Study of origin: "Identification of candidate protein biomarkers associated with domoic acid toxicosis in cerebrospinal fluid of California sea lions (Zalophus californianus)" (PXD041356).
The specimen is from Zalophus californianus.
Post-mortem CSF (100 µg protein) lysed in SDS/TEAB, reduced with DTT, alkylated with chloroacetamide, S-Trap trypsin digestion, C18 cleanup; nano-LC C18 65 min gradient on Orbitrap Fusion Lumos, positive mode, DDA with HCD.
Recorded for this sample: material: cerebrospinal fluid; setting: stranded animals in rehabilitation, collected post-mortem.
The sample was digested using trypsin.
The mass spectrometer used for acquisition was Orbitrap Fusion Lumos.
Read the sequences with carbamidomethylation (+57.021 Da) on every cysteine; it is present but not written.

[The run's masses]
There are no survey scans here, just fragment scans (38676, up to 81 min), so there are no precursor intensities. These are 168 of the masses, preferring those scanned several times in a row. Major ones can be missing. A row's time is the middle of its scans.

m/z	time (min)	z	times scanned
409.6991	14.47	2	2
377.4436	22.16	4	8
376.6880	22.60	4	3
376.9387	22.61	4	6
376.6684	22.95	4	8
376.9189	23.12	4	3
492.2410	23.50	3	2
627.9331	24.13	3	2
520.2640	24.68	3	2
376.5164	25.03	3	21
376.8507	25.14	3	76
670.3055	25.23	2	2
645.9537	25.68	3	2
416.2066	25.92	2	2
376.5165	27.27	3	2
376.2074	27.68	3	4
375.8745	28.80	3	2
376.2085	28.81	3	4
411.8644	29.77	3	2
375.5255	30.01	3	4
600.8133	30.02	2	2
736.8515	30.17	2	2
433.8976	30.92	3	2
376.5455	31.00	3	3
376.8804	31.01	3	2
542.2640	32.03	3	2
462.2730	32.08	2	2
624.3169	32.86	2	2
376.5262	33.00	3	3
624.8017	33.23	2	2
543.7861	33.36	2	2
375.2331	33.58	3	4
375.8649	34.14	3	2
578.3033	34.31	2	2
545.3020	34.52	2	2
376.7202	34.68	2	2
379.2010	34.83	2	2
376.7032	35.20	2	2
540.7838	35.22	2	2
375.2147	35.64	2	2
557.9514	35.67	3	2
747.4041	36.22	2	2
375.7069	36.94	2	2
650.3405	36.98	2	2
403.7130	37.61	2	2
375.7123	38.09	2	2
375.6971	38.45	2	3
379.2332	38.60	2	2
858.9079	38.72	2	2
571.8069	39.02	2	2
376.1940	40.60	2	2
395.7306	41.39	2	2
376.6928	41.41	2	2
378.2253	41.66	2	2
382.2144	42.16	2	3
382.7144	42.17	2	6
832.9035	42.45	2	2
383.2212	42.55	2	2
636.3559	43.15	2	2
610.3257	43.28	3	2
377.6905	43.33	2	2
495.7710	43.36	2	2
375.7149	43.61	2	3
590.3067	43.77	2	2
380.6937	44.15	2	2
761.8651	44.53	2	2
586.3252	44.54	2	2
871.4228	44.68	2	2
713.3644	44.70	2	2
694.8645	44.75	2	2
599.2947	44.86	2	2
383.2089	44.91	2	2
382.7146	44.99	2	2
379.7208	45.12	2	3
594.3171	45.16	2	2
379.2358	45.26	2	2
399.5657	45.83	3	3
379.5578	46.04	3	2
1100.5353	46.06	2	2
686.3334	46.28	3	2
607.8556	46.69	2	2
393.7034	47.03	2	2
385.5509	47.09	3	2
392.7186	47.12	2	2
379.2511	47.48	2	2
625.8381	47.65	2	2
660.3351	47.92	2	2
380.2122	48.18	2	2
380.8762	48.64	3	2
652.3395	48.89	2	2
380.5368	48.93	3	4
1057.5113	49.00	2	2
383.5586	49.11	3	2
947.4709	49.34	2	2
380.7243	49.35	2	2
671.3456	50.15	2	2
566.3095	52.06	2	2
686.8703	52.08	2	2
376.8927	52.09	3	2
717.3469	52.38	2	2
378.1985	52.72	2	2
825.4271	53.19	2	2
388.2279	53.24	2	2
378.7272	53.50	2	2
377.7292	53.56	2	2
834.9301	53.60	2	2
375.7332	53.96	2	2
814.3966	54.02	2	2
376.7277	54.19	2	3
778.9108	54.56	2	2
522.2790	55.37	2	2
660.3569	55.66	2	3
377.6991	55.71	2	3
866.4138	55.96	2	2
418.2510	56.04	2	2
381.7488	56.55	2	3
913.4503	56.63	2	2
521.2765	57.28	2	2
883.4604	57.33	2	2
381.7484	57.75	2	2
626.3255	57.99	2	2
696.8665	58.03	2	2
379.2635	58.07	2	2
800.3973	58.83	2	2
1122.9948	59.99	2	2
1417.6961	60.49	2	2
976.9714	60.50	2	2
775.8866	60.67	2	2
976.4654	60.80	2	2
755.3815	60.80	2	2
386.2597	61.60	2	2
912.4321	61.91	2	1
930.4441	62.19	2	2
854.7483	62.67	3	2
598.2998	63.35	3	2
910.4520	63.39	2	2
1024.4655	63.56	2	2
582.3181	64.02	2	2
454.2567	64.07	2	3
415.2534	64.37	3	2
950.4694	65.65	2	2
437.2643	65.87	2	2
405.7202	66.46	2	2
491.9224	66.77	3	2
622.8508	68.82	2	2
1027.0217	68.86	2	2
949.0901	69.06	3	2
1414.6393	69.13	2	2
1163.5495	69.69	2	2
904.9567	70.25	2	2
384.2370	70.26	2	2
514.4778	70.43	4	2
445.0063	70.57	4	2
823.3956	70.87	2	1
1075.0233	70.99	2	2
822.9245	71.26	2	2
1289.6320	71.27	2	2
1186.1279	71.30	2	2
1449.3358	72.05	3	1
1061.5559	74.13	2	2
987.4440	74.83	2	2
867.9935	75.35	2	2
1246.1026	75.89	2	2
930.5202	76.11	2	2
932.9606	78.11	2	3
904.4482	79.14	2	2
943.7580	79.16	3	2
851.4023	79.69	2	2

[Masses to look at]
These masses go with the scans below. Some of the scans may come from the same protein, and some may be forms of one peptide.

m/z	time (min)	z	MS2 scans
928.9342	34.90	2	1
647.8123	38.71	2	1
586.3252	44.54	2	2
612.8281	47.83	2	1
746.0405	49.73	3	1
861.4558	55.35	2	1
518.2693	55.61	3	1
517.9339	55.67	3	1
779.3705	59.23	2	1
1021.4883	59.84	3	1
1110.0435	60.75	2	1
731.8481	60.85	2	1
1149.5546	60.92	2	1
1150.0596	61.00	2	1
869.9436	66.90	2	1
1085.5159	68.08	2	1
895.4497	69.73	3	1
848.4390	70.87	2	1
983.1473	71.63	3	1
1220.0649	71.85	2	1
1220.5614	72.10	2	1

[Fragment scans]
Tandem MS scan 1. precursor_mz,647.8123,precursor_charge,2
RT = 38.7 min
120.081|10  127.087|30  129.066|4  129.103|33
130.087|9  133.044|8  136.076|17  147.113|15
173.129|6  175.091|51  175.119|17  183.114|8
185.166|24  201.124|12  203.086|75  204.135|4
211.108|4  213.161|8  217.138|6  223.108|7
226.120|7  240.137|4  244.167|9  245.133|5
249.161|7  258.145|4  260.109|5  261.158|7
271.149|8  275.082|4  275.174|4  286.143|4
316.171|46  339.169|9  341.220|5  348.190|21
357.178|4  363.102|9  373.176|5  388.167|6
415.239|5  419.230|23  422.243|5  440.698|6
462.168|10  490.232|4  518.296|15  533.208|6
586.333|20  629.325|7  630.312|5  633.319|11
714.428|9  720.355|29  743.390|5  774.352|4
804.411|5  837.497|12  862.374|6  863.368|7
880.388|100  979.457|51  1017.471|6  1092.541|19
Assigned peaks: 147.113 -> y1 | 261.158 -> y2 | 348.190 -> y3 | 419.230 -> y4 | 518.296 -> y5 | 633.319 -> y6 | 720.355 -> y7 | 880.388 -> y8 | 440.698 -> y8++ | 979.457 -> y9 | 490.232 -> y9++ | 1092.541 -> y10 | 203.086 -> b2 | 316.171 -> b3 | 415.239 -> b4 | 129.103 -> y1-H2O | 130.087 -> y1-NH3 | 862.374 -> y8-H2O | 863.368 -> y8-NH3 | 175.091 -> a2 | 185.166 -> LV-CO internal | 213.161 -> LV internal | 217.138 -> ML-CO internal | 240.137 -> VAS-H2O internal | 245.133 -> ML internal | 258.145 -> VAS internal | 260.109 -> VC internal | 286.143 -> DVA internal | 373.176 -> SDVA internal | 462.168 -> VCSD internal | 133.044 -> imm(C(cam))
Rank 1: AMLVCSDVASNK
ID confidence: 99%
Alternative assignments: none
From: Semaphorin-7A (LOC113910478, A0A6J2BC59)

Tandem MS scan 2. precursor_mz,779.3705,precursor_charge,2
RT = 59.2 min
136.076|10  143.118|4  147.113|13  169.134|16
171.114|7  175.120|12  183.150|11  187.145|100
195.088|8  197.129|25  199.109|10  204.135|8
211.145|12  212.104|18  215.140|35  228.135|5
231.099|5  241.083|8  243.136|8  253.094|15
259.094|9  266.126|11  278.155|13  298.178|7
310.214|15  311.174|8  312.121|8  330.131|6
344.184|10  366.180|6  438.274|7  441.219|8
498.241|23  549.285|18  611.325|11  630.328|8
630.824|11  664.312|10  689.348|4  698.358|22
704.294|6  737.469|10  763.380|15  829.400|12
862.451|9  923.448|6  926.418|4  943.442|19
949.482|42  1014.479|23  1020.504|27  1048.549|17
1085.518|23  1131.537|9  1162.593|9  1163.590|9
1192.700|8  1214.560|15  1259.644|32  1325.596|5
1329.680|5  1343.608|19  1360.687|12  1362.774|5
Assigned peaks: 147.113 -> y1 | 278.155 -> y2 | 441.219 -> y3 | 498.241 -> y4 | 611.325 -> y5 | 698.358 -> y6 | 829.400 -> y7 | 943.442 -> y8 | 1014.479 -> y9 | 1085.518 -> y10 | 1214.560 -> y11 | 1343.608 -> y12 | 215.140 -> b2 | 344.184 -> b3 | 926.418 -> y8-NH3 | 1325.596 -> y12-H2O | 197.129 -> b2-H2O | 187.145 -> a2 | 143.118 -> LG-CO internal | 171.114 -> LG internal | 231.099 -> EE-CO internal | 241.083 -> EE-H2O internal | 243.136 -> LE internal | 259.094 -> EE internal | 312.121 -> EEA-H2O internal | 330.131 -> EEA internal | 136.076 -> imm(Y)
Rank 1: TLEEAANMSLGYMK
ID confidence: 99%
Alternative assignments: none
From: Isoaspartyl peptidase/L-asparaginase (ASRGL1, A0A6J2C0E2)

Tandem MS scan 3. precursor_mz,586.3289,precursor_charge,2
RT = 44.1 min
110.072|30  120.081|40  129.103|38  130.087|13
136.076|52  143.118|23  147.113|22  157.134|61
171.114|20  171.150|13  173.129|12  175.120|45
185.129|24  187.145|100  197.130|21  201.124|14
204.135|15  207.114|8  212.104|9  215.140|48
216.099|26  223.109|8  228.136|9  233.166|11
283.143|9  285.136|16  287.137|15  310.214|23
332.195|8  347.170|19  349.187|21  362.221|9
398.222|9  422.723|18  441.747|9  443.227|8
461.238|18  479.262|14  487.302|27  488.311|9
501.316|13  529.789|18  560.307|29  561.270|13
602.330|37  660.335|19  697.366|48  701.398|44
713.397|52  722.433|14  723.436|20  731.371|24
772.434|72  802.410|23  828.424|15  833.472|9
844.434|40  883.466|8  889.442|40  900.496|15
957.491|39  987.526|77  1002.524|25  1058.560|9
Assigned peaks: 147.113 -> y1 | 204.135 -> y2 | 332.195 -> y3 | 461.238 -> y4 | 560.307 -> y5 | 697.366 -> y6 | 349.187 -> y6++ | 844.434 -> y7 | 422.723 -> y7++ | 479.262 -> y8++ | 1058.560 -> y9 | 529.789 -> y9++ | 215.140 -> b2 | 129.103 -> y1-H2O | 130.087 -> y1-NH3 | 443.227 -> y4-H2O | 197.130 -> b2-H2O | 310.214 -> b3-H2O | 187.145 -> a2 | 398.222 -> LFH internal | 110.072 -> imm(H) | 120.081 -> imm(F)
Rank 1: LTLFHVEQGK
ID confidence: 99%
Alternative assignments: none
From: Isoaspartyl peptidase/L-asparaginase (ASRGL1, A0A6J2C0E2)

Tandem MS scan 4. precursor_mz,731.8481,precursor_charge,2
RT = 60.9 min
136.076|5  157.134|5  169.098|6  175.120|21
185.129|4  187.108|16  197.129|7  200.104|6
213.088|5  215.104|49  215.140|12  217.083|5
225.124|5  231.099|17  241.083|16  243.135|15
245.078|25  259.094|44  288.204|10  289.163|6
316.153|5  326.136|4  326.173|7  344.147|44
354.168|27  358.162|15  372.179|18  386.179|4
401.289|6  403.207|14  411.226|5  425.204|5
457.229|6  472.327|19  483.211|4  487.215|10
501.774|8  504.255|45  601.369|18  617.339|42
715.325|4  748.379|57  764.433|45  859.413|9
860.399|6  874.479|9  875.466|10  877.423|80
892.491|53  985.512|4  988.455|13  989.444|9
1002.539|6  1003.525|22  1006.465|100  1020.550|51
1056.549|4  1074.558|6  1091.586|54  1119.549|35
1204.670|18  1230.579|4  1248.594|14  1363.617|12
Assigned peaks: 175.120 -> y1 | 289.163 -> y2 | 403.207 -> y3 | 504.255 -> y4 | 617.339 -> y5 | 748.379 -> y6 | 877.423 -> y7 | 1006.465 -> y8 | 1119.549 -> y9 | 1248.594 -> y10 | 1363.617 -> y11 | 215.104 -> b2 | 344.147 -> b3 | 457.229 -> b4 | 386.179 -> y3-NH3 | 859.413 -> y7-H2O | 860.399 -> y7-NH3 | 988.455 -> y8-H2O | 989.444 -> y8-NH3 | 1230.579 -> y10-H2O | 326.136 -> b3-H2O | 187.108 -> a2 | 316.153 -> a3 | 197.129 -> LT-H2O internal | 215.140 -> LT internal | 217.083 -> DE-CO internal | 225.124 -> EL-H2O internal | 243.135 -> EL internal | 245.078 -> DE internal | 358.162 -> DEL internal
Rank 1: VDELEEMLTNNR
ID confidence: 99%
Alternative assignments: none
From: NADH dehydrogenase [ubiquinone] iron-sulfur protein 2, mitochondrial (NDUFS2, A0A6J2ECS5)
Probably mixed in: EELAQQYEAILR, 2+, precursor 731.88. Ions: 259.094 -> b2 | 288.204 -> y2 | 372.179 -> b3 | 401.289 -> y3 | 472.327 -> y4 | 601.369 -> y5 | 764.433 -> y6 | 892.491 -> y7 | 1020.550 -> y8 | 1091.586 -> y9 | 1204.670 -> y10

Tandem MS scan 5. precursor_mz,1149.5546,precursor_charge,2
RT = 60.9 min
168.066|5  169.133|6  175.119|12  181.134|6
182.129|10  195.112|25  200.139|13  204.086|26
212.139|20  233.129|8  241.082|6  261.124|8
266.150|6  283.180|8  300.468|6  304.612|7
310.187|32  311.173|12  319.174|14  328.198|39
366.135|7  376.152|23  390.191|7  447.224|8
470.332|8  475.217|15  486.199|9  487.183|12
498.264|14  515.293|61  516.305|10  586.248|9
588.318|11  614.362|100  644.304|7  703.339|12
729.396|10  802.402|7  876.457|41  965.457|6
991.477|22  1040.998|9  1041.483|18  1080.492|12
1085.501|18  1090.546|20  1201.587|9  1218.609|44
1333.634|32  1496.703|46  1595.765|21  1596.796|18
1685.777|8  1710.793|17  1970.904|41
Assigned peaks: 175.119 -> y1 | 319.174 -> y3 | 515.293 -> y5 | 614.362 -> y6 | 729.396 -> y7 | 876.457 -> y8 | 991.477 -> y9 | 1090.546 -> y10 | 1218.609 -> y11 | 1333.634 -> y12 | 1496.703 -> y13 | 1595.765 -> y14 | 1710.793 -> y15 | 1970.904 -> y17 | 1085.501 -> y19++ | 200.139 -> b2 | 328.198 -> b3 | 588.318 -> b5 | 703.339 -> b6 | 802.402 -> b7 | 965.457 -> b8 | 1080.492 -> b9 | 498.264 -> y5-NH3 | 1201.587 -> y11-NH3 | 1040.998 -> y18-H2O++ | 1041.483 -> y18-NH3++ | 182.129 -> b2-H2O | 310.187 -> b3-H2O | 311.173 -> b3-NH3 | 233.129 -> PY-CO internal | 261.124 -> PY internal | 376.152 -> PYD internal | 475.217 -> PYDV internal
Rank 1: KAQPYDVYDQVDFDVPVGSR
ID confidence: 99%
Alternative assignments: none
From: NADH dehydrogenase [ubiquinone] iron-sulfur protein 2, mitochondrial (NDUFS2, A0A6J2ECS5)

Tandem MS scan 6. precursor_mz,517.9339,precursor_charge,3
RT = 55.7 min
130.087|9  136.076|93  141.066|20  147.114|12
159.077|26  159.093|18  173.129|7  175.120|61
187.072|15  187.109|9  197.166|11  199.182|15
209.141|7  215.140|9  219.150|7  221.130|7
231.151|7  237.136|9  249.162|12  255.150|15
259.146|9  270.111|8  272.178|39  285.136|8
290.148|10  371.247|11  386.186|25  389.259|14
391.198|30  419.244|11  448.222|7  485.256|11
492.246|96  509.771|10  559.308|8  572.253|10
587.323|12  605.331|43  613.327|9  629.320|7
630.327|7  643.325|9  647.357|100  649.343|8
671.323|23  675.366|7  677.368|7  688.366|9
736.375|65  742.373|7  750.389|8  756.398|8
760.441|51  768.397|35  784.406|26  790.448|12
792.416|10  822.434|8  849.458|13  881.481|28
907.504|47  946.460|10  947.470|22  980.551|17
Assigned peaks: 175.120 -> y1 | 290.148 -> y2 | 391.198 -> y3 | 492.246 -> y4 | 605.331 -> y5 | 768.397 -> y6 | 881.481 -> y7 | 980.551 -> y8 | 559.308 -> y9++ | 187.072 -> b2 | 572.253 -> b5 | 671.323 -> b6 | 784.406 -> b7 | 947.470 -> b8 | 587.323 -> y5-H2O | 750.389 -> y6-H2O | 270.111 -> b3-H2O | 159.077 -> a2 | 643.325 -> a6 | 209.141 -> HV-CO internal | 215.140 -> LT internal | 237.136 -> HV internal | 285.136 -> FH internal | 386.186 -> TFH internal | 485.256 -> TFHV internal | 136.076 -> imm(Y)
Rank 1: GETFHVLYLTTDR
ID confidence: 99%
Alternative assignments: none
From: Semaphorin-7A (LOC113910478, A0A6J2BC59)

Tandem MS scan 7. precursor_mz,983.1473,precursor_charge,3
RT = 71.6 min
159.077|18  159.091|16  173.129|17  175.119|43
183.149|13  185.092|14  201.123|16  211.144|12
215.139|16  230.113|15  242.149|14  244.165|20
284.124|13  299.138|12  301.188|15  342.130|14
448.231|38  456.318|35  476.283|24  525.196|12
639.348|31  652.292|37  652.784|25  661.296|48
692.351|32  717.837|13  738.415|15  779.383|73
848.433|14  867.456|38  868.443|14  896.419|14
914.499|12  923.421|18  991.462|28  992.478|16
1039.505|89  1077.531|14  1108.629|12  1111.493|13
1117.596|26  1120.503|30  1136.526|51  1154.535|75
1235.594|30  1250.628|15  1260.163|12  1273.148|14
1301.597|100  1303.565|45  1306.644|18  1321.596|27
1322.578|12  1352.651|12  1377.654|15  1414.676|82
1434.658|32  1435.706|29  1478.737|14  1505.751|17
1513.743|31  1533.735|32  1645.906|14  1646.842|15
Assigned peaks: 175.119 -> y1 | 476.283 -> y4 | 639.348 -> y5 | 738.415 -> y6 | 867.456 -> y7 | 1039.505 -> y9 | 1154.535 -> y10 | 1301.597 -> y11 | 1414.676 -> y12 | 1513.743 -> y13 | 448.231 -> b4 | 692.351 -> b6 | 779.383 -> b7 | 991.462 -> b9 | 1120.503 -> b10 | 1321.596 -> b12 | 661.296 -> b12++ | 1434.658 -> b13 | 717.837 -> b13++ | 1533.735 -> b14 | 1646.842 -> b15 | 1136.526 -> y10-H2O | 848.433 -> y15-H2O++ | 1303.565 -> b12-H2O | 652.292 -> b12-H2O++ | 652.784 -> b12-NH3++ | 173.129 -> SL-CO internal | 185.092 -> SP internal | 201.123 -> SL internal | 215.139 -> TI internal | 342.130 -> PDE internal
Rank 1: RGYAPFSPDENSLVLFDGDEVYSTIR
ID confidence: 99%
Alternative assignments: none
From: Semaphorin-7A (LOC113910478, A0A6J2BC59)

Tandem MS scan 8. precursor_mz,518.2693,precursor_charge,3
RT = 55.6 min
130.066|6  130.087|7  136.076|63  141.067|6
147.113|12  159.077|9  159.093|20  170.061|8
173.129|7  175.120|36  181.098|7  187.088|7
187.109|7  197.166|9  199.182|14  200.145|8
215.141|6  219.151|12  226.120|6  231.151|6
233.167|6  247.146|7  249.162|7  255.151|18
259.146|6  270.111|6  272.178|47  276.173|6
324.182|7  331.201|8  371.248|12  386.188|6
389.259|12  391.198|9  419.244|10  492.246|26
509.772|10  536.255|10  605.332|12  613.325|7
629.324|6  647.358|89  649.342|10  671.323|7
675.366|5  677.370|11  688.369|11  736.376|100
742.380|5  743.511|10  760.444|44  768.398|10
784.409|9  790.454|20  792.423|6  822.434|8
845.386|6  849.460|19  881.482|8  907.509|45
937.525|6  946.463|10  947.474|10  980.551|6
Assigned peaks: 175.120 -> y1 | 391.198 -> y3 | 492.246 -> y4 | 605.332 -> y5 | 768.398 -> y6 | 881.482 -> y7 | 980.551 -> y8 | 671.323 -> b6 | 784.409 -> b7 | 947.474 -> b8 | 270.111 -> b3-H2O | 159.077 -> a2 | 386.188 -> TFH internal | 136.076 -> imm(Y)
Rank 1: GETFHVLYLTTDR as its M+1 isotope
ID confidence: 98%
Alternative assignments: none
From: Semaphorin-7A (LOC113910478, A0A6J2BC59)

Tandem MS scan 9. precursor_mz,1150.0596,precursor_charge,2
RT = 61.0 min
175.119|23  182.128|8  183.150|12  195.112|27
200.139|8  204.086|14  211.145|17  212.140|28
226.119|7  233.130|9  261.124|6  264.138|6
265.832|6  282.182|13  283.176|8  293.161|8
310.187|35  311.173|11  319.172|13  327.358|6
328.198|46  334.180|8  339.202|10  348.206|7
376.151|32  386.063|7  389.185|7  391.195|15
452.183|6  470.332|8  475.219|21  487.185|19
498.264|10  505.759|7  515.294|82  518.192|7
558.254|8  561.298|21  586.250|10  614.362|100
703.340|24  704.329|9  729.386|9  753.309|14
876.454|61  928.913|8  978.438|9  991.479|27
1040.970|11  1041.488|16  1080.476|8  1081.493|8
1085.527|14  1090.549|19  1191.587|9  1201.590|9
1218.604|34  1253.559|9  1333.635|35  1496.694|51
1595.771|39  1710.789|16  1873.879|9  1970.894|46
Assigned peaks: 175.119 -> y1 | 319.172 -> y3 | 515.294 -> y5 | 614.362 -> y6 | 729.386 -> y7 | 876.454 -> y8 | 991.479 -> y9 | 1090.549 -> y10 | 1218.604 -> y11 | 1333.635 -> y12 | 1496.694 -> y13 | 1595.771 -> y14 | 1710.789 -> y15 | 1970.894 -> y17 | 200.139 -> b2 | 328.198 -> b3 | 703.340 -> b6 | 498.264 -> y5-NH3 | 1201.590 -> y11-NH3 | 928.913 -> y16-NH3++ | 1040.970 -> y18-H2O++ | 182.128 -> b2-H2O | 310.187 -> b3-H2O | 311.173 -> b3-NH3 | 226.119 -> QP internal | 233.130 -> PY-CO internal | 261.124 -> PY internal | 376.151 -> PYD internal | 475.219 -> PYDV internal | 753.309 -> PYDVYD internal
Rank 1: KAQPYDVYDQVDFDVPVGSR as its M+1 isotope
ID confidence: 99%
Alternative assignments: none
From: NADH dehydrogenase [ubiquinone] iron-sulfur protein 2, mitochondrial (NDUFS2, A0A6J2ECS5)

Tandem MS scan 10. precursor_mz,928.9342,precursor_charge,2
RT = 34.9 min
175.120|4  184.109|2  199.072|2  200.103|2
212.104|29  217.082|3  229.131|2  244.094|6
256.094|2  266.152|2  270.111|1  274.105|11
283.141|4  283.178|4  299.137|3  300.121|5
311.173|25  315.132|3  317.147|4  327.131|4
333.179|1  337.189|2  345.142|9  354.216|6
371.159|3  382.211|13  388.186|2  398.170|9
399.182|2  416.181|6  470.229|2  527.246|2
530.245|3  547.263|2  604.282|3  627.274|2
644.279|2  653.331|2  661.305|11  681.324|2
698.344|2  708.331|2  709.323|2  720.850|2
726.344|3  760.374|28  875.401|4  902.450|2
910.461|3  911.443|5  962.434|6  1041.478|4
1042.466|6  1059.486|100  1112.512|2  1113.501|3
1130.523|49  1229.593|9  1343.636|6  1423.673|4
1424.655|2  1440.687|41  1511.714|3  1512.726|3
Assigned peaks: nothing assigned
Rank 1: none found
Several fragments fit a peptide of similar m/z: TDGAAPNVAPSDVGGGGGSNR, 2+, precursor 928.43. Ions: 175.120 -> y1 | 217.082 -> b2 | 274.105 -> b3 | 345.142 -> b4 | 416.181 -> b5 | 604.282 -> y7 | 627.274 -> b7 | 661.305 -> y8 | 726.344 -> b8 | 760.374 -> y9 | 875.401 -> y10 | 962.434 -> y11 | 1059.486 -> y12 | 1130.523 -> y13 | 1229.593 -> y14 | 1343.636 -> y15 | 1440.687 -> y16 | 1511.714 -> y17

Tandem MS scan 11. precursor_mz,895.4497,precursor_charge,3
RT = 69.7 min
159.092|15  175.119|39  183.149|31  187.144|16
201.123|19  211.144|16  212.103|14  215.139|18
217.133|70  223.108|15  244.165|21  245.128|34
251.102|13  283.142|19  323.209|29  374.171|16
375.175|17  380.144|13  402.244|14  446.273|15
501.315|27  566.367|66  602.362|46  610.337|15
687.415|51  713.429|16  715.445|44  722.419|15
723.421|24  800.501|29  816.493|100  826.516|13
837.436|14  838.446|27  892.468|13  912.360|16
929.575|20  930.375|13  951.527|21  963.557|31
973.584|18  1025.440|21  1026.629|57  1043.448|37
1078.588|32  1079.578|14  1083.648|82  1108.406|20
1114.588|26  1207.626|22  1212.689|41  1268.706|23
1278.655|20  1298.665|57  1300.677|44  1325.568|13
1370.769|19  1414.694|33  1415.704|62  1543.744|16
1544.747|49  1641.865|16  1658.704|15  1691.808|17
Assigned peaks: 175.119 -> y1 | 501.315 -> y4 | 602.362 -> y5 | 715.445 -> y6 | 816.493 -> y7 | 929.575 -> y8 | 1026.629 -> y9 | 1083.648 -> y10 | 1212.689 -> y11 | 930.375 -> b8 | 1043.448 -> b9 | 1325.568 -> b12 | 1658.704 -> b15 | 912.360 -> b8-H2O | 1025.440 -> b9-H2O
Rank 1: EDCTSVTHLPNAFEGPITITIVNR
ID confidence: 98%
Alternative assignments: none
From: CD44 antigen (CD44, A0A6J2BSZ3)

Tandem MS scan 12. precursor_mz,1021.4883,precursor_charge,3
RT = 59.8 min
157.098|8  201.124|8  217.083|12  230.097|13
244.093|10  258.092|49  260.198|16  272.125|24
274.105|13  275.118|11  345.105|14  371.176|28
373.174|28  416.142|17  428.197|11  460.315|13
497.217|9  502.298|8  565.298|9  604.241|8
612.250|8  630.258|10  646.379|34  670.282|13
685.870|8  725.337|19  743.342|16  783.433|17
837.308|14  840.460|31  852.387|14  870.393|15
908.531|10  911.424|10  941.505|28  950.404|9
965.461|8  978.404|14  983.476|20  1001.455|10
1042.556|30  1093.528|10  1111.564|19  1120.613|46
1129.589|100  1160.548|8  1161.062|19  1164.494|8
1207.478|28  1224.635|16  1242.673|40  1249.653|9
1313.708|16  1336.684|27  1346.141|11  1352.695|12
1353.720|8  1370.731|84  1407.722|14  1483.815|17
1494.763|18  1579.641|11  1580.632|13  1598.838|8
Assigned peaks: 260.198 -> y2 | 460.315 -> y4 | 646.379 -> y6 | 783.433 -> y7 | 840.460 -> y8 | 941.505 -> y9 | 1042.556 -> y10 | 1129.589 -> y11 | 565.298 -> y11++ | 1242.673 -> y12 | 1313.708 -> y13 | 1370.731 -> y14 | 685.870 -> y14++ | 1483.815 -> y15 | 1598.838 -> y16 | 157.098 -> b2 | 272.125 -> b3 | 373.174 -> b4 | 630.258 -> b6 | 743.342 -> b7 | 1164.494 -> b12 | 1579.641 -> b16 | 612.250 -> b6-H2O | 725.337 -> b7-H2O | 201.124 -> IS internal | 217.083 -> DT internal | 230.097 -> PC-CO internal | 258.092 -> PC internal | 274.105 -> GDT internal | 345.105 -> DND internal | 371.176 -> PCI internal | 416.142 -> ADND internal | 428.197 -> PCIG internal | 1580.632 -> b16 isotope
Rank 1: VGDTPCIGSGGYADNDIGAISTTGHGESILK
ID confidence: 99%
Alternative assignments: none
From: Isoaspartyl peptidase/L-asparaginase (ASRGL1, A0A6J2C0E2)

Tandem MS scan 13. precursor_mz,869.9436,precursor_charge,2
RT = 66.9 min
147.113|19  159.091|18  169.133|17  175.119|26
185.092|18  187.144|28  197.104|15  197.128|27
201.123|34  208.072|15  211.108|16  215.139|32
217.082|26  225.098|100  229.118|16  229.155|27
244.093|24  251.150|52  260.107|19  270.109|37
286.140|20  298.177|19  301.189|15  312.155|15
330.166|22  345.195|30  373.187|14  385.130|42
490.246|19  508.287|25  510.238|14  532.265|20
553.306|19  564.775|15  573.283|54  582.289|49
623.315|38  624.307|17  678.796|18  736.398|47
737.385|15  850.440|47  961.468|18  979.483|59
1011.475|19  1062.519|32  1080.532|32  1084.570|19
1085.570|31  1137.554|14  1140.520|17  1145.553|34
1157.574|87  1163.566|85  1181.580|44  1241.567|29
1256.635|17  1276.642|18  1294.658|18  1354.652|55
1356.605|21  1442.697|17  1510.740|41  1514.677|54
Assigned peaks: 229.155 -> y2 | 251.150 -> b2 | 508.287 -> b5 | 623.315 -> b6 | 736.398 -> b7 | 850.440 -> b8 | 979.483 -> b9 | 490.246 -> b9++ | 1080.532 -> b10 | 1181.580 -> b11 | 1294.658 -> b12 | 1510.740 -> b14 | 961.468 -> b9-H2O | 1062.519 -> b10-H2O | 1163.566 -> b11-H2O | 582.289 -> b11-H2O++ | 1276.642 -> b12-H2O | 286.140 -> GID internal | 312.155 -> ITD-H2O internal | 330.166 -> ITD internal
Rank 1: LHSGIDLNETTITDLP
ID confidence: 90%
Alternative assignments: none
From: Isoaspartyl peptidase/L-asparaginase (ASRGL1, A0A6J2C0E2)

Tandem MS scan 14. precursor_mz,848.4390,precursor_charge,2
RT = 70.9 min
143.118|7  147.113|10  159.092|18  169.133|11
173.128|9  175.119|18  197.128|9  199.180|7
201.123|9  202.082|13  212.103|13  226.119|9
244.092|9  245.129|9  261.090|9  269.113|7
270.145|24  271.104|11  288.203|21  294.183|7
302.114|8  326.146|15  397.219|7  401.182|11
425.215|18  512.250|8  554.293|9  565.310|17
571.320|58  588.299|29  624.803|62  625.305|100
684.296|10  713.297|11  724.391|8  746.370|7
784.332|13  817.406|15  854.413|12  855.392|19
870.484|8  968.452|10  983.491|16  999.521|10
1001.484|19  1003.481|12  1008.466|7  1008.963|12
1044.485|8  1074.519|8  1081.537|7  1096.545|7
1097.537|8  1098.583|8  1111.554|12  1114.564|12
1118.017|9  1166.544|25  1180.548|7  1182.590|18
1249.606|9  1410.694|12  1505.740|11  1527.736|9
Assigned peaks: 175.119 -> y1 | 425.215 -> y3 | 512.250 -> y4 | 724.391 -> y6 | 983.491 -> y8 | 1111.554 -> y9 | 1182.590 -> y10 | 1410.694 -> y12 | 401.182 -> b3 | 159.092 -> imm(W)
Rank 1: VWDLAQQMVLSSYR
ID confidence: 90%
Alternative assignments: none
From: Methylosome protein WDR77 (WDR77, A0A6J2DEG5)

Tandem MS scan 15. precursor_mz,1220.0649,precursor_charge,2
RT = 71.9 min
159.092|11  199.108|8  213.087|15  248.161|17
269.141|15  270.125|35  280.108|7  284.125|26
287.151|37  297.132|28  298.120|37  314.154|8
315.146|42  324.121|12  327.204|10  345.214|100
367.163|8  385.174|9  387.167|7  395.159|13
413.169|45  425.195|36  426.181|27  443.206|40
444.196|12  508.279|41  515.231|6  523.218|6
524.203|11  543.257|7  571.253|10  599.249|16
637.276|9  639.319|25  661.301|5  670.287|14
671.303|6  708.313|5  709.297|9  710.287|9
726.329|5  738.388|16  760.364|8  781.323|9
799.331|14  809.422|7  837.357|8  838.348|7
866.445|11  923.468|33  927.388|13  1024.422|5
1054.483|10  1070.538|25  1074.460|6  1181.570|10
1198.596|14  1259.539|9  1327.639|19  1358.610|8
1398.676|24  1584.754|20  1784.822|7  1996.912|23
Assigned peaks: 248.161 -> y2 | 345.214 -> y3 | 508.279 -> y4 | 639.319 -> y5 | 738.388 -> y6 | 809.422 -> y7 | 866.445 -> y8 | 923.468 -> y9 | 1070.538 -> y10 | 1198.596 -> y11 | 1327.639 -> y12 | 1398.676 -> y13 | 1584.754 -> y14 | 1784.822 -> y16 | 1996.912 -> y18 | 315.146 -> b2 | 443.206 -> b3 | 726.329 -> b6 | 327.204 -> y3-H2O | 1181.570 -> y11-NH3 | 1054.483 -> y19-NH3++ | 297.132 -> b2-H2O | 298.120 -> b2-NH3 | 425.195 -> b3-H2O | 426.181 -> b3-NH3 | 637.276 -> b5-H2O | 708.313 -> b6-H2O | 709.297 -> b6-NH3 | 837.357 -> b7-H2O | 1024.422 -> b8-NH3 | 287.151 -> a2 | 199.108 -> PT internal | 213.087 -> PD internal | 284.125 -> PDA internal | 387.167 -> AEW internal | 413.169 -> PDAE internal | 599.249 -> PDAEW internal | 670.287 -> PDAEWA internal | 159.092 -> imm(W)
Rank 1: QWQPDAEWAEQFGGAVMYPTK
ID confidence: 99%
Alternative assignments: none
From: NADH dehydrogenase [ubiquinone] iron-sulfur protein 2, mitochondrial (NDUFS2, A0A6J2ECS5)

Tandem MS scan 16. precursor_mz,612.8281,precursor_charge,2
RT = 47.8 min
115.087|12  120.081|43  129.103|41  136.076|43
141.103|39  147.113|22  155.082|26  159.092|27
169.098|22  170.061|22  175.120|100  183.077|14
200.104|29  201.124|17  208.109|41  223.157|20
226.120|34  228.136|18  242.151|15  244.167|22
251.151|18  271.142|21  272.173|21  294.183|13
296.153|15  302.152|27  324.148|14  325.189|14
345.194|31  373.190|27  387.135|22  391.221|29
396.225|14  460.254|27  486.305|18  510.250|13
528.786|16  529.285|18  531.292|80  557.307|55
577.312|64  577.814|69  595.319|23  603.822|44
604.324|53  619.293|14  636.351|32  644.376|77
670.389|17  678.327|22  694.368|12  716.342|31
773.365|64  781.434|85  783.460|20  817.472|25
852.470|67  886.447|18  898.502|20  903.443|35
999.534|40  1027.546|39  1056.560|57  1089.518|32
Assigned peaks: 175.120 -> y1 | 460.254 -> y4 | 531.292 -> y5 | 644.376 -> y6 | 781.434 -> y7 | 391.221 -> y7++ | 852.470 -> y8 | 999.534 -> y9 | 1056.560 -> y10 | 528.786 -> y10++ | 577.312 -> y11++ | 169.098 -> b2 | 226.120 -> b3 | 373.190 -> b4 | 694.368 -> b7 | 208.109 -> b3-H2O | 141.103 -> a2 | 345.194 -> a4 | 603.822 -> precursor-H2O++ | 155.082 -> PG internal | 223.157 -> HL-CO internal | 242.151 -> LAG internal | 251.151 -> HL internal | 302.152 -> PGF internal | 510.250 -> PGFAH internal | 120.081 -> imm(F) | 529.285 -> y10++ isotope | 577.814 -> y11++ isotope | 604.324 -> precursor-H2O++ isotope
Rank 1: APGFAHLAGLDR
ID confidence: 99%
Alternative assignments: none
From: NADH dehydrogenase [ubiquinone] iron-sulfur protein 2, mitochondrial (NDUFS2, A0A6J2ECS5)

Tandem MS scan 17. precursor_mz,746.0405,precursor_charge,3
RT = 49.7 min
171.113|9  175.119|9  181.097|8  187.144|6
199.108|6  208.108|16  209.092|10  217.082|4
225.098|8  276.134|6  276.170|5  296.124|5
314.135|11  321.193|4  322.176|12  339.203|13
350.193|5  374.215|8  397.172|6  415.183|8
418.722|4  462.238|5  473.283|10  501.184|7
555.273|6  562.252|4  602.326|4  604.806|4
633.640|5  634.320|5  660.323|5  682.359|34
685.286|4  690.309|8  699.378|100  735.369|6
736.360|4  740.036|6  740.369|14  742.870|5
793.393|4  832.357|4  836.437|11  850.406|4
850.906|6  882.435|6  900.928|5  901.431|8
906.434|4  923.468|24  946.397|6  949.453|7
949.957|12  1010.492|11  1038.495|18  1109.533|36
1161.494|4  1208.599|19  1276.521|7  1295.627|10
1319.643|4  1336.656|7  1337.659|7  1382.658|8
Assigned peaks: 175.119 -> y1 | 374.215 -> y3 | 473.283 -> y4 | 602.326 -> y5 | 699.378 -> y6 | 350.193 -> y6++ | 836.437 -> y7 | 418.722 -> y7++ | 923.468 -> y8 | 462.238 -> y8++ | 1038.495 -> y9 | 1109.533 -> y10 | 555.273 -> y10++ | 1208.599 -> y11 | 604.806 -> y11++ | 1336.656 -> y12 | 850.406 -> y15++ | 900.928 -> y16++ | 949.453 -> y17++ | 339.203 -> b3 | 682.359 -> y6-NH3 | 906.434 -> y8-NH3 | 1319.643 -> y12-NH3 | 660.323 -> y12-NH3++ | 208.108 -> b2-H2O | 209.092 -> b2-NH3 | 321.193 -> b3-H2O | 322.176 -> b3-NH3 | 634.320 -> b6-H2O | 735.369 -> b7-H2O | 882.435 -> b8-H2O | 1010.492 -> b9-H2O | 1295.627 -> b12-H2O | 1382.658 -> b13-H2O | 740.036 -> precursor-H2O+++ | 740.369 -> precursor-NH3+++ | 171.113 -> VA internal | 181.097 -> PT-H2O internal | 199.108 -> PT internal | 217.082 -> TD internal | 225.098 -> SH internal | 276.134 -> FQ internal | 296.124 -> PTD-H2O internal | 314.135 -> PTD internal | 415.183 -> PTDT internal | 562.252 -> PTDTF internal | 690.309 -> PTDTFQ internal | 850.906 -> y15++ isotope | 901.431 -> y16++ isotope | 949.957 -> y17++ isotope | 1337.659 -> y12 isotope
Rank 1: QPIPTDTFQVADSHPEVAQR
ID confidence: 99%
Alternative assignments: none
From: Semaphorin-7A (LOC113910478, A0A6J2BC59)
Probably mixed in: LTDSQNFDEYMK, 2+, precursor 745.83. Ions: 685.286 -> y5 | 832.357 -> y6 | 946.397 -> y7 | 1161.494 -> y9 | 1276.521 -> y10

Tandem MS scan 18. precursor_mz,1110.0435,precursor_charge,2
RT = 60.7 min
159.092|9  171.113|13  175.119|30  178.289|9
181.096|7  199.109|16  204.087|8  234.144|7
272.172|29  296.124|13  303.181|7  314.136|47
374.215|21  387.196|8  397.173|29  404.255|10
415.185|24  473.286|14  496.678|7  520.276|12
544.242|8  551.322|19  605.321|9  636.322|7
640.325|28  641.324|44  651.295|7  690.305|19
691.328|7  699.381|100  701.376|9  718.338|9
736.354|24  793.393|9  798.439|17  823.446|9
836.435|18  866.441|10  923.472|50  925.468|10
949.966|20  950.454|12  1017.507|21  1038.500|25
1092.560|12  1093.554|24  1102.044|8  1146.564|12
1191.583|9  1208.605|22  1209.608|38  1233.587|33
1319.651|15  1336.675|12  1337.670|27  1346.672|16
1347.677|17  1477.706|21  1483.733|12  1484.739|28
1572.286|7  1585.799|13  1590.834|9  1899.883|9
Against scan 17, this peptide measures about 17.03 Da lighter. The peaks in common include that scan's y3, y4, y6, y7, y8, y9, y11 and y12.
Assigned peaks: 175.119 -> y1 | 303.181 -> y2 | 374.215 -> y3 | 473.286 -> y4 | 699.381 -> y6 | 836.435 -> y7 | 923.472 -> y8 | 1038.500 -> y9 | 1208.605 -> y11 | 1336.675 -> y12 | 1483.733 -> y13 | 520.276 -> b5 | 736.354 -> b7 | 1191.583 -> y11-NH3 | 1319.651 -> y12-NH3 | 718.338 -> b7-H2O | 1899.883 -> b18-NH3 | 949.966 -> b18-H2O++ | 950.454 -> b18-NH3++ | 181.096 -> a2 | 296.124 -> PTD-H2O internal | 314.136 -> PTD internal | 415.185 -> PTDT internal
Rank 1: [Gln->pyro-Glu]-QPIPTDTFQVADSHPEVAQR
ID confidence: 99%
Alternative assignments: none
From: Semaphorin-7A (LOC113910478, A0A6J2BC59)

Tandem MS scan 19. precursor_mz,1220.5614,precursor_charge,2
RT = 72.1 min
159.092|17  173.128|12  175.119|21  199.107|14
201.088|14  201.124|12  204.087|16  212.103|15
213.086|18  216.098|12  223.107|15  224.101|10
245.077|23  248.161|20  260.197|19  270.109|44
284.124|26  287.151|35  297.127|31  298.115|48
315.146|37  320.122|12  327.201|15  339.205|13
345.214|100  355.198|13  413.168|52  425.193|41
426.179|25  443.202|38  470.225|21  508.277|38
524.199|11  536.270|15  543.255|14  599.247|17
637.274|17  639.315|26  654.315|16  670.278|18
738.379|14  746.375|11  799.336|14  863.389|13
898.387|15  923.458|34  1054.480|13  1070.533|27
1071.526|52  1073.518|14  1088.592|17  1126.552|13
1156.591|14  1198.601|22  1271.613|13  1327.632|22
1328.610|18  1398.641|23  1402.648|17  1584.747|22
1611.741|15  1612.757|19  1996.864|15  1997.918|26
Assigned peaks: 248.161 -> y2 | 345.214 -> y3 | 508.277 -> y4 | 639.315 -> y5 | 738.379 -> y6 | 923.458 -> y9 | 1070.533 -> y10 | 1198.601 -> y11 | 1327.632 -> y12 | 1584.747 -> y14 | 315.146 -> b2 | 443.202 -> b3 | 327.201 -> y3-H2O | 1054.480 -> y19-NH3++ | 298.115 -> b2-NH3 | 425.193 -> b3-H2O | 426.179 -> b3-NH3 | 637.274 -> b5-H2O | 287.151 -> a2 | 199.107 -> PT internal | 201.088 -> AE internal | 213.086 -> PD internal | 284.124 -> PDA internal | 413.168 -> PDAE internal | 599.247 -> PDAEW internal | 670.278 -> PDAEWA internal | 159.092 -> imm(W)
Rank 1: QWQPDAEWAEQFGGAVMYPTK as its M+1 isotope
ID confidence: 99%
Alternative assignments: none
From: NADH dehydrogenase [ubiquinone] iron-sulfur protein 2, mitochondrial (NDUFS2, A0A6J2ECS5)

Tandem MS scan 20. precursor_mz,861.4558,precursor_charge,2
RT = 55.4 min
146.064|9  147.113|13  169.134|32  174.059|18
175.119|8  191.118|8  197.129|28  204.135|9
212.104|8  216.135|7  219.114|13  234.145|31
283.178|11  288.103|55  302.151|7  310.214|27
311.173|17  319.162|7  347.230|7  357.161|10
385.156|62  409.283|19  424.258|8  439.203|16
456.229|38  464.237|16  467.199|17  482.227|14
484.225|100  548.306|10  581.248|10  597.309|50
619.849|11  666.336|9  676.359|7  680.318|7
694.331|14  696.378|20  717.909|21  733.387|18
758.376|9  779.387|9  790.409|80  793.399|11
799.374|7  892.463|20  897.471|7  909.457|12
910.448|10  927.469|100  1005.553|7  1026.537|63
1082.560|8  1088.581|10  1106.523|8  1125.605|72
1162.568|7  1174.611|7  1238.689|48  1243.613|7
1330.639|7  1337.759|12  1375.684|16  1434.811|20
Assigned peaks: 147.113 -> y1 | 234.145 -> y2 | 347.230 -> y3 | 548.306 -> y5 | 676.359 -> y7 | 733.387 -> y8 | 790.409 -> y9 | 927.469 -> y10 | 464.237 -> y10++ | 1026.537 -> y11 | 1125.605 -> y12 | 1238.689 -> y13 | 619.849 -> y13++ | 1337.759 -> y14 | 1434.811 -> y15 | 717.909 -> y15++ | 174.059 -> b1 | 288.103 -> b2 | 385.156 -> b3 | 484.225 -> b4 | 597.309 -> b5 | 696.378 -> b6 | 1174.611 -> b12 | 1375.684 -> b14 | 216.135 -> y2-H2O | 909.457 -> y10-H2O | 910.448 -> y10-NH3 | 467.199 -> b4-NH3 | 146.064 -> a1 | 357.161 -> a3 | 456.229 -> a4 | 169.134 -> PV-CO internal | 197.129 -> PV internal | 212.104 -> NP internal | 310.214 -> PVI internal | 311.173 -> NPV internal | 409.283 -> PVIV internal | 424.258 -> NPVI internal
Rank 1: [Acetyl]-MNPVIVVHGGGASNISK
ID confidence: 99%
Alternative assignments: none
From: Isoaspartyl peptidase/L-asparaginase (ASRGL1, A0A6J2C0E2)

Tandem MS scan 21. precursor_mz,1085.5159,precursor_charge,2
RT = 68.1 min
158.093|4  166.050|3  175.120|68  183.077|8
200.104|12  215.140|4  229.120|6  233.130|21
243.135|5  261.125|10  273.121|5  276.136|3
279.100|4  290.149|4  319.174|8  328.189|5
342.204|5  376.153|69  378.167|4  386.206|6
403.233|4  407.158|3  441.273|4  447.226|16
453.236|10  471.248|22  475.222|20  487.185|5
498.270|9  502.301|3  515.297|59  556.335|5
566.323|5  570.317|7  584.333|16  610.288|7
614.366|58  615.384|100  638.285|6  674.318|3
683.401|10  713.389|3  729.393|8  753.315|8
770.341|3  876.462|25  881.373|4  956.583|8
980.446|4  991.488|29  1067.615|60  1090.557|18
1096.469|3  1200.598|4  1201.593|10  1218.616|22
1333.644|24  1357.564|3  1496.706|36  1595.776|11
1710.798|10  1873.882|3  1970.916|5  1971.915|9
Against scan 5, this peptide measures about 128.08 Da lighter. Shared peaks include that scan's y9, y10, y11, y12, y13, y14, y15 and y17. Moved by the same mass: that scan's b7 to 674.318 (b6 here).
Assigned peaks: 175.120 -> y1 | 319.174 -> y3 | 515.297 -> y5 | 614.366 -> y6 | 729.393 -> y7 | 876.462 -> y8 | 991.488 -> y9 | 1090.557 -> y10 | 1218.616 -> y11 | 1333.644 -> y12 | 1496.706 -> y13 | 1595.776 -> y14 | 1710.798 -> y15 | 1873.882 -> y16 | 1970.916 -> y17 | 200.104 -> b2 | 674.318 -> b6 | 158.093 -> y1-NH3 | 498.270 -> y5-NH3 | 1200.598 -> y11-H2O | 1201.593 -> y11-NH3 | 183.077 -> b2-NH3 | 233.130 -> PY-CO internal | 261.125 -> PY internal | 279.100 -> YD internal | 376.153 -> PYD internal | 378.167 -> YDV internal | 407.158 -> YDQ internal | 475.222 -> PYDV internal | 638.285 -> PYDVY internal | 753.315 -> PYDVYD internal | 1971.915 -> y17 isotope
Rank 1: AQPYDVYDQVDFDVPVGSR
ID confidence: 99%
Alternative assignments: none
From: NADH dehydrogenase [ubiquinone] iron-sulfur protein 2, mitochondrial (NDUFS2, A0A6J2ECS5)

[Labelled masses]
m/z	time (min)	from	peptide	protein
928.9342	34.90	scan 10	unassigned	-
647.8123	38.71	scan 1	AMLVCSDVASNK	Semaphorin-7A (A0A6J2BC59)
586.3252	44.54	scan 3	LTLFHVEQGK	ASRGL1
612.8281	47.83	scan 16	APGFAHLAGLDR	NDUFS2
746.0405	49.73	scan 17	QPIPTDTFQVADSHPEVAQR	Semaphorin-7A (A0A6J2BC59)
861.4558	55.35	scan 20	[Acetyl]-MNPVIVVHGGGASNISK	ASRGL1
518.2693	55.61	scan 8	GETFHVLYLTTDR as its M+1 isotope	Semaphorin-7A (A0A6J2BC59)
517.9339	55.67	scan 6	GETFHVLYLTTDR	Semaphorin-7A (A0A6J2BC59)
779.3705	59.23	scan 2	TLEEAANMSLGYMK	ASRGL1
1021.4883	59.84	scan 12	VGDTPCIGSGGYADNDIGAISTTGHGESILK	ASRGL1
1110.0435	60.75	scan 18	[Gln->pyro-Glu]-QPIPTDTFQVADSHPEVAQR	Semaphorin-7A (A0A6J2BC59)
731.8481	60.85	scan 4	VDELEEMLTNNR	NDUFS2
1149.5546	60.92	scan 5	KAQPYDVYDQVDFDVPVGSR	NDUFS2
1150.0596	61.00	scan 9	KAQPYDVYDQVDFDVPVGSR as its M+1 isotope	NDUFS2
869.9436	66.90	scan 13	LHSGIDLNETTITDLP	ASRGL1
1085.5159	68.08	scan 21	AQPYDVYDQVDFDVPVGSR	NDUFS2
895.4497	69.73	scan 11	EDCTSVTHLPNAFEGPITITIVNR	CD44
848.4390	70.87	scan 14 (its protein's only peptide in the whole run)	VWDLAQQMVLSSYR	WDR77 (rests on one peptide)
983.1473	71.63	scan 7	RGYAPFSPDENSLVLFDGDEVYSTIR	Semaphorin-7A (A0A6J2BC59)
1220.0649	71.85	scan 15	QWQPDAEWAEQFGGAVMYPTK	NDUFS2
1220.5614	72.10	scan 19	QWQPDAEWAEQFGGAVMYPTK as its M+1 isotope	NDUFS2

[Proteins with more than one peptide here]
- Scans 1, 6, 7, 8, 17 and 18: 4 peptides of Semaphorin-7A (LOC113910478, A0A6J2BC59). These scans cover residues 167-192, 287-298, 371-390 and 421-433 of its 666 residues.
- Scans 2, 3, 12, 13 and 20: 5 peptides of Isoaspartyl peptidase/L-asparaginase (ASRGL1, A0A6J2C0E2). These scans cover residues 1-17, 197-227, 233-256 and 293-308 of its 308 residues.
- Scans 4, 5, 9, 15, 16, 19 and 21: 5 peptides of NADH dehydrogenase [ubiquinone] iron-sulfur protein 2, mitochondrial (NDUFS2, A0A6J2ECS5). These scans cover residues 34-54, 253-264, 302-321 and 424-435 of its 461 residues.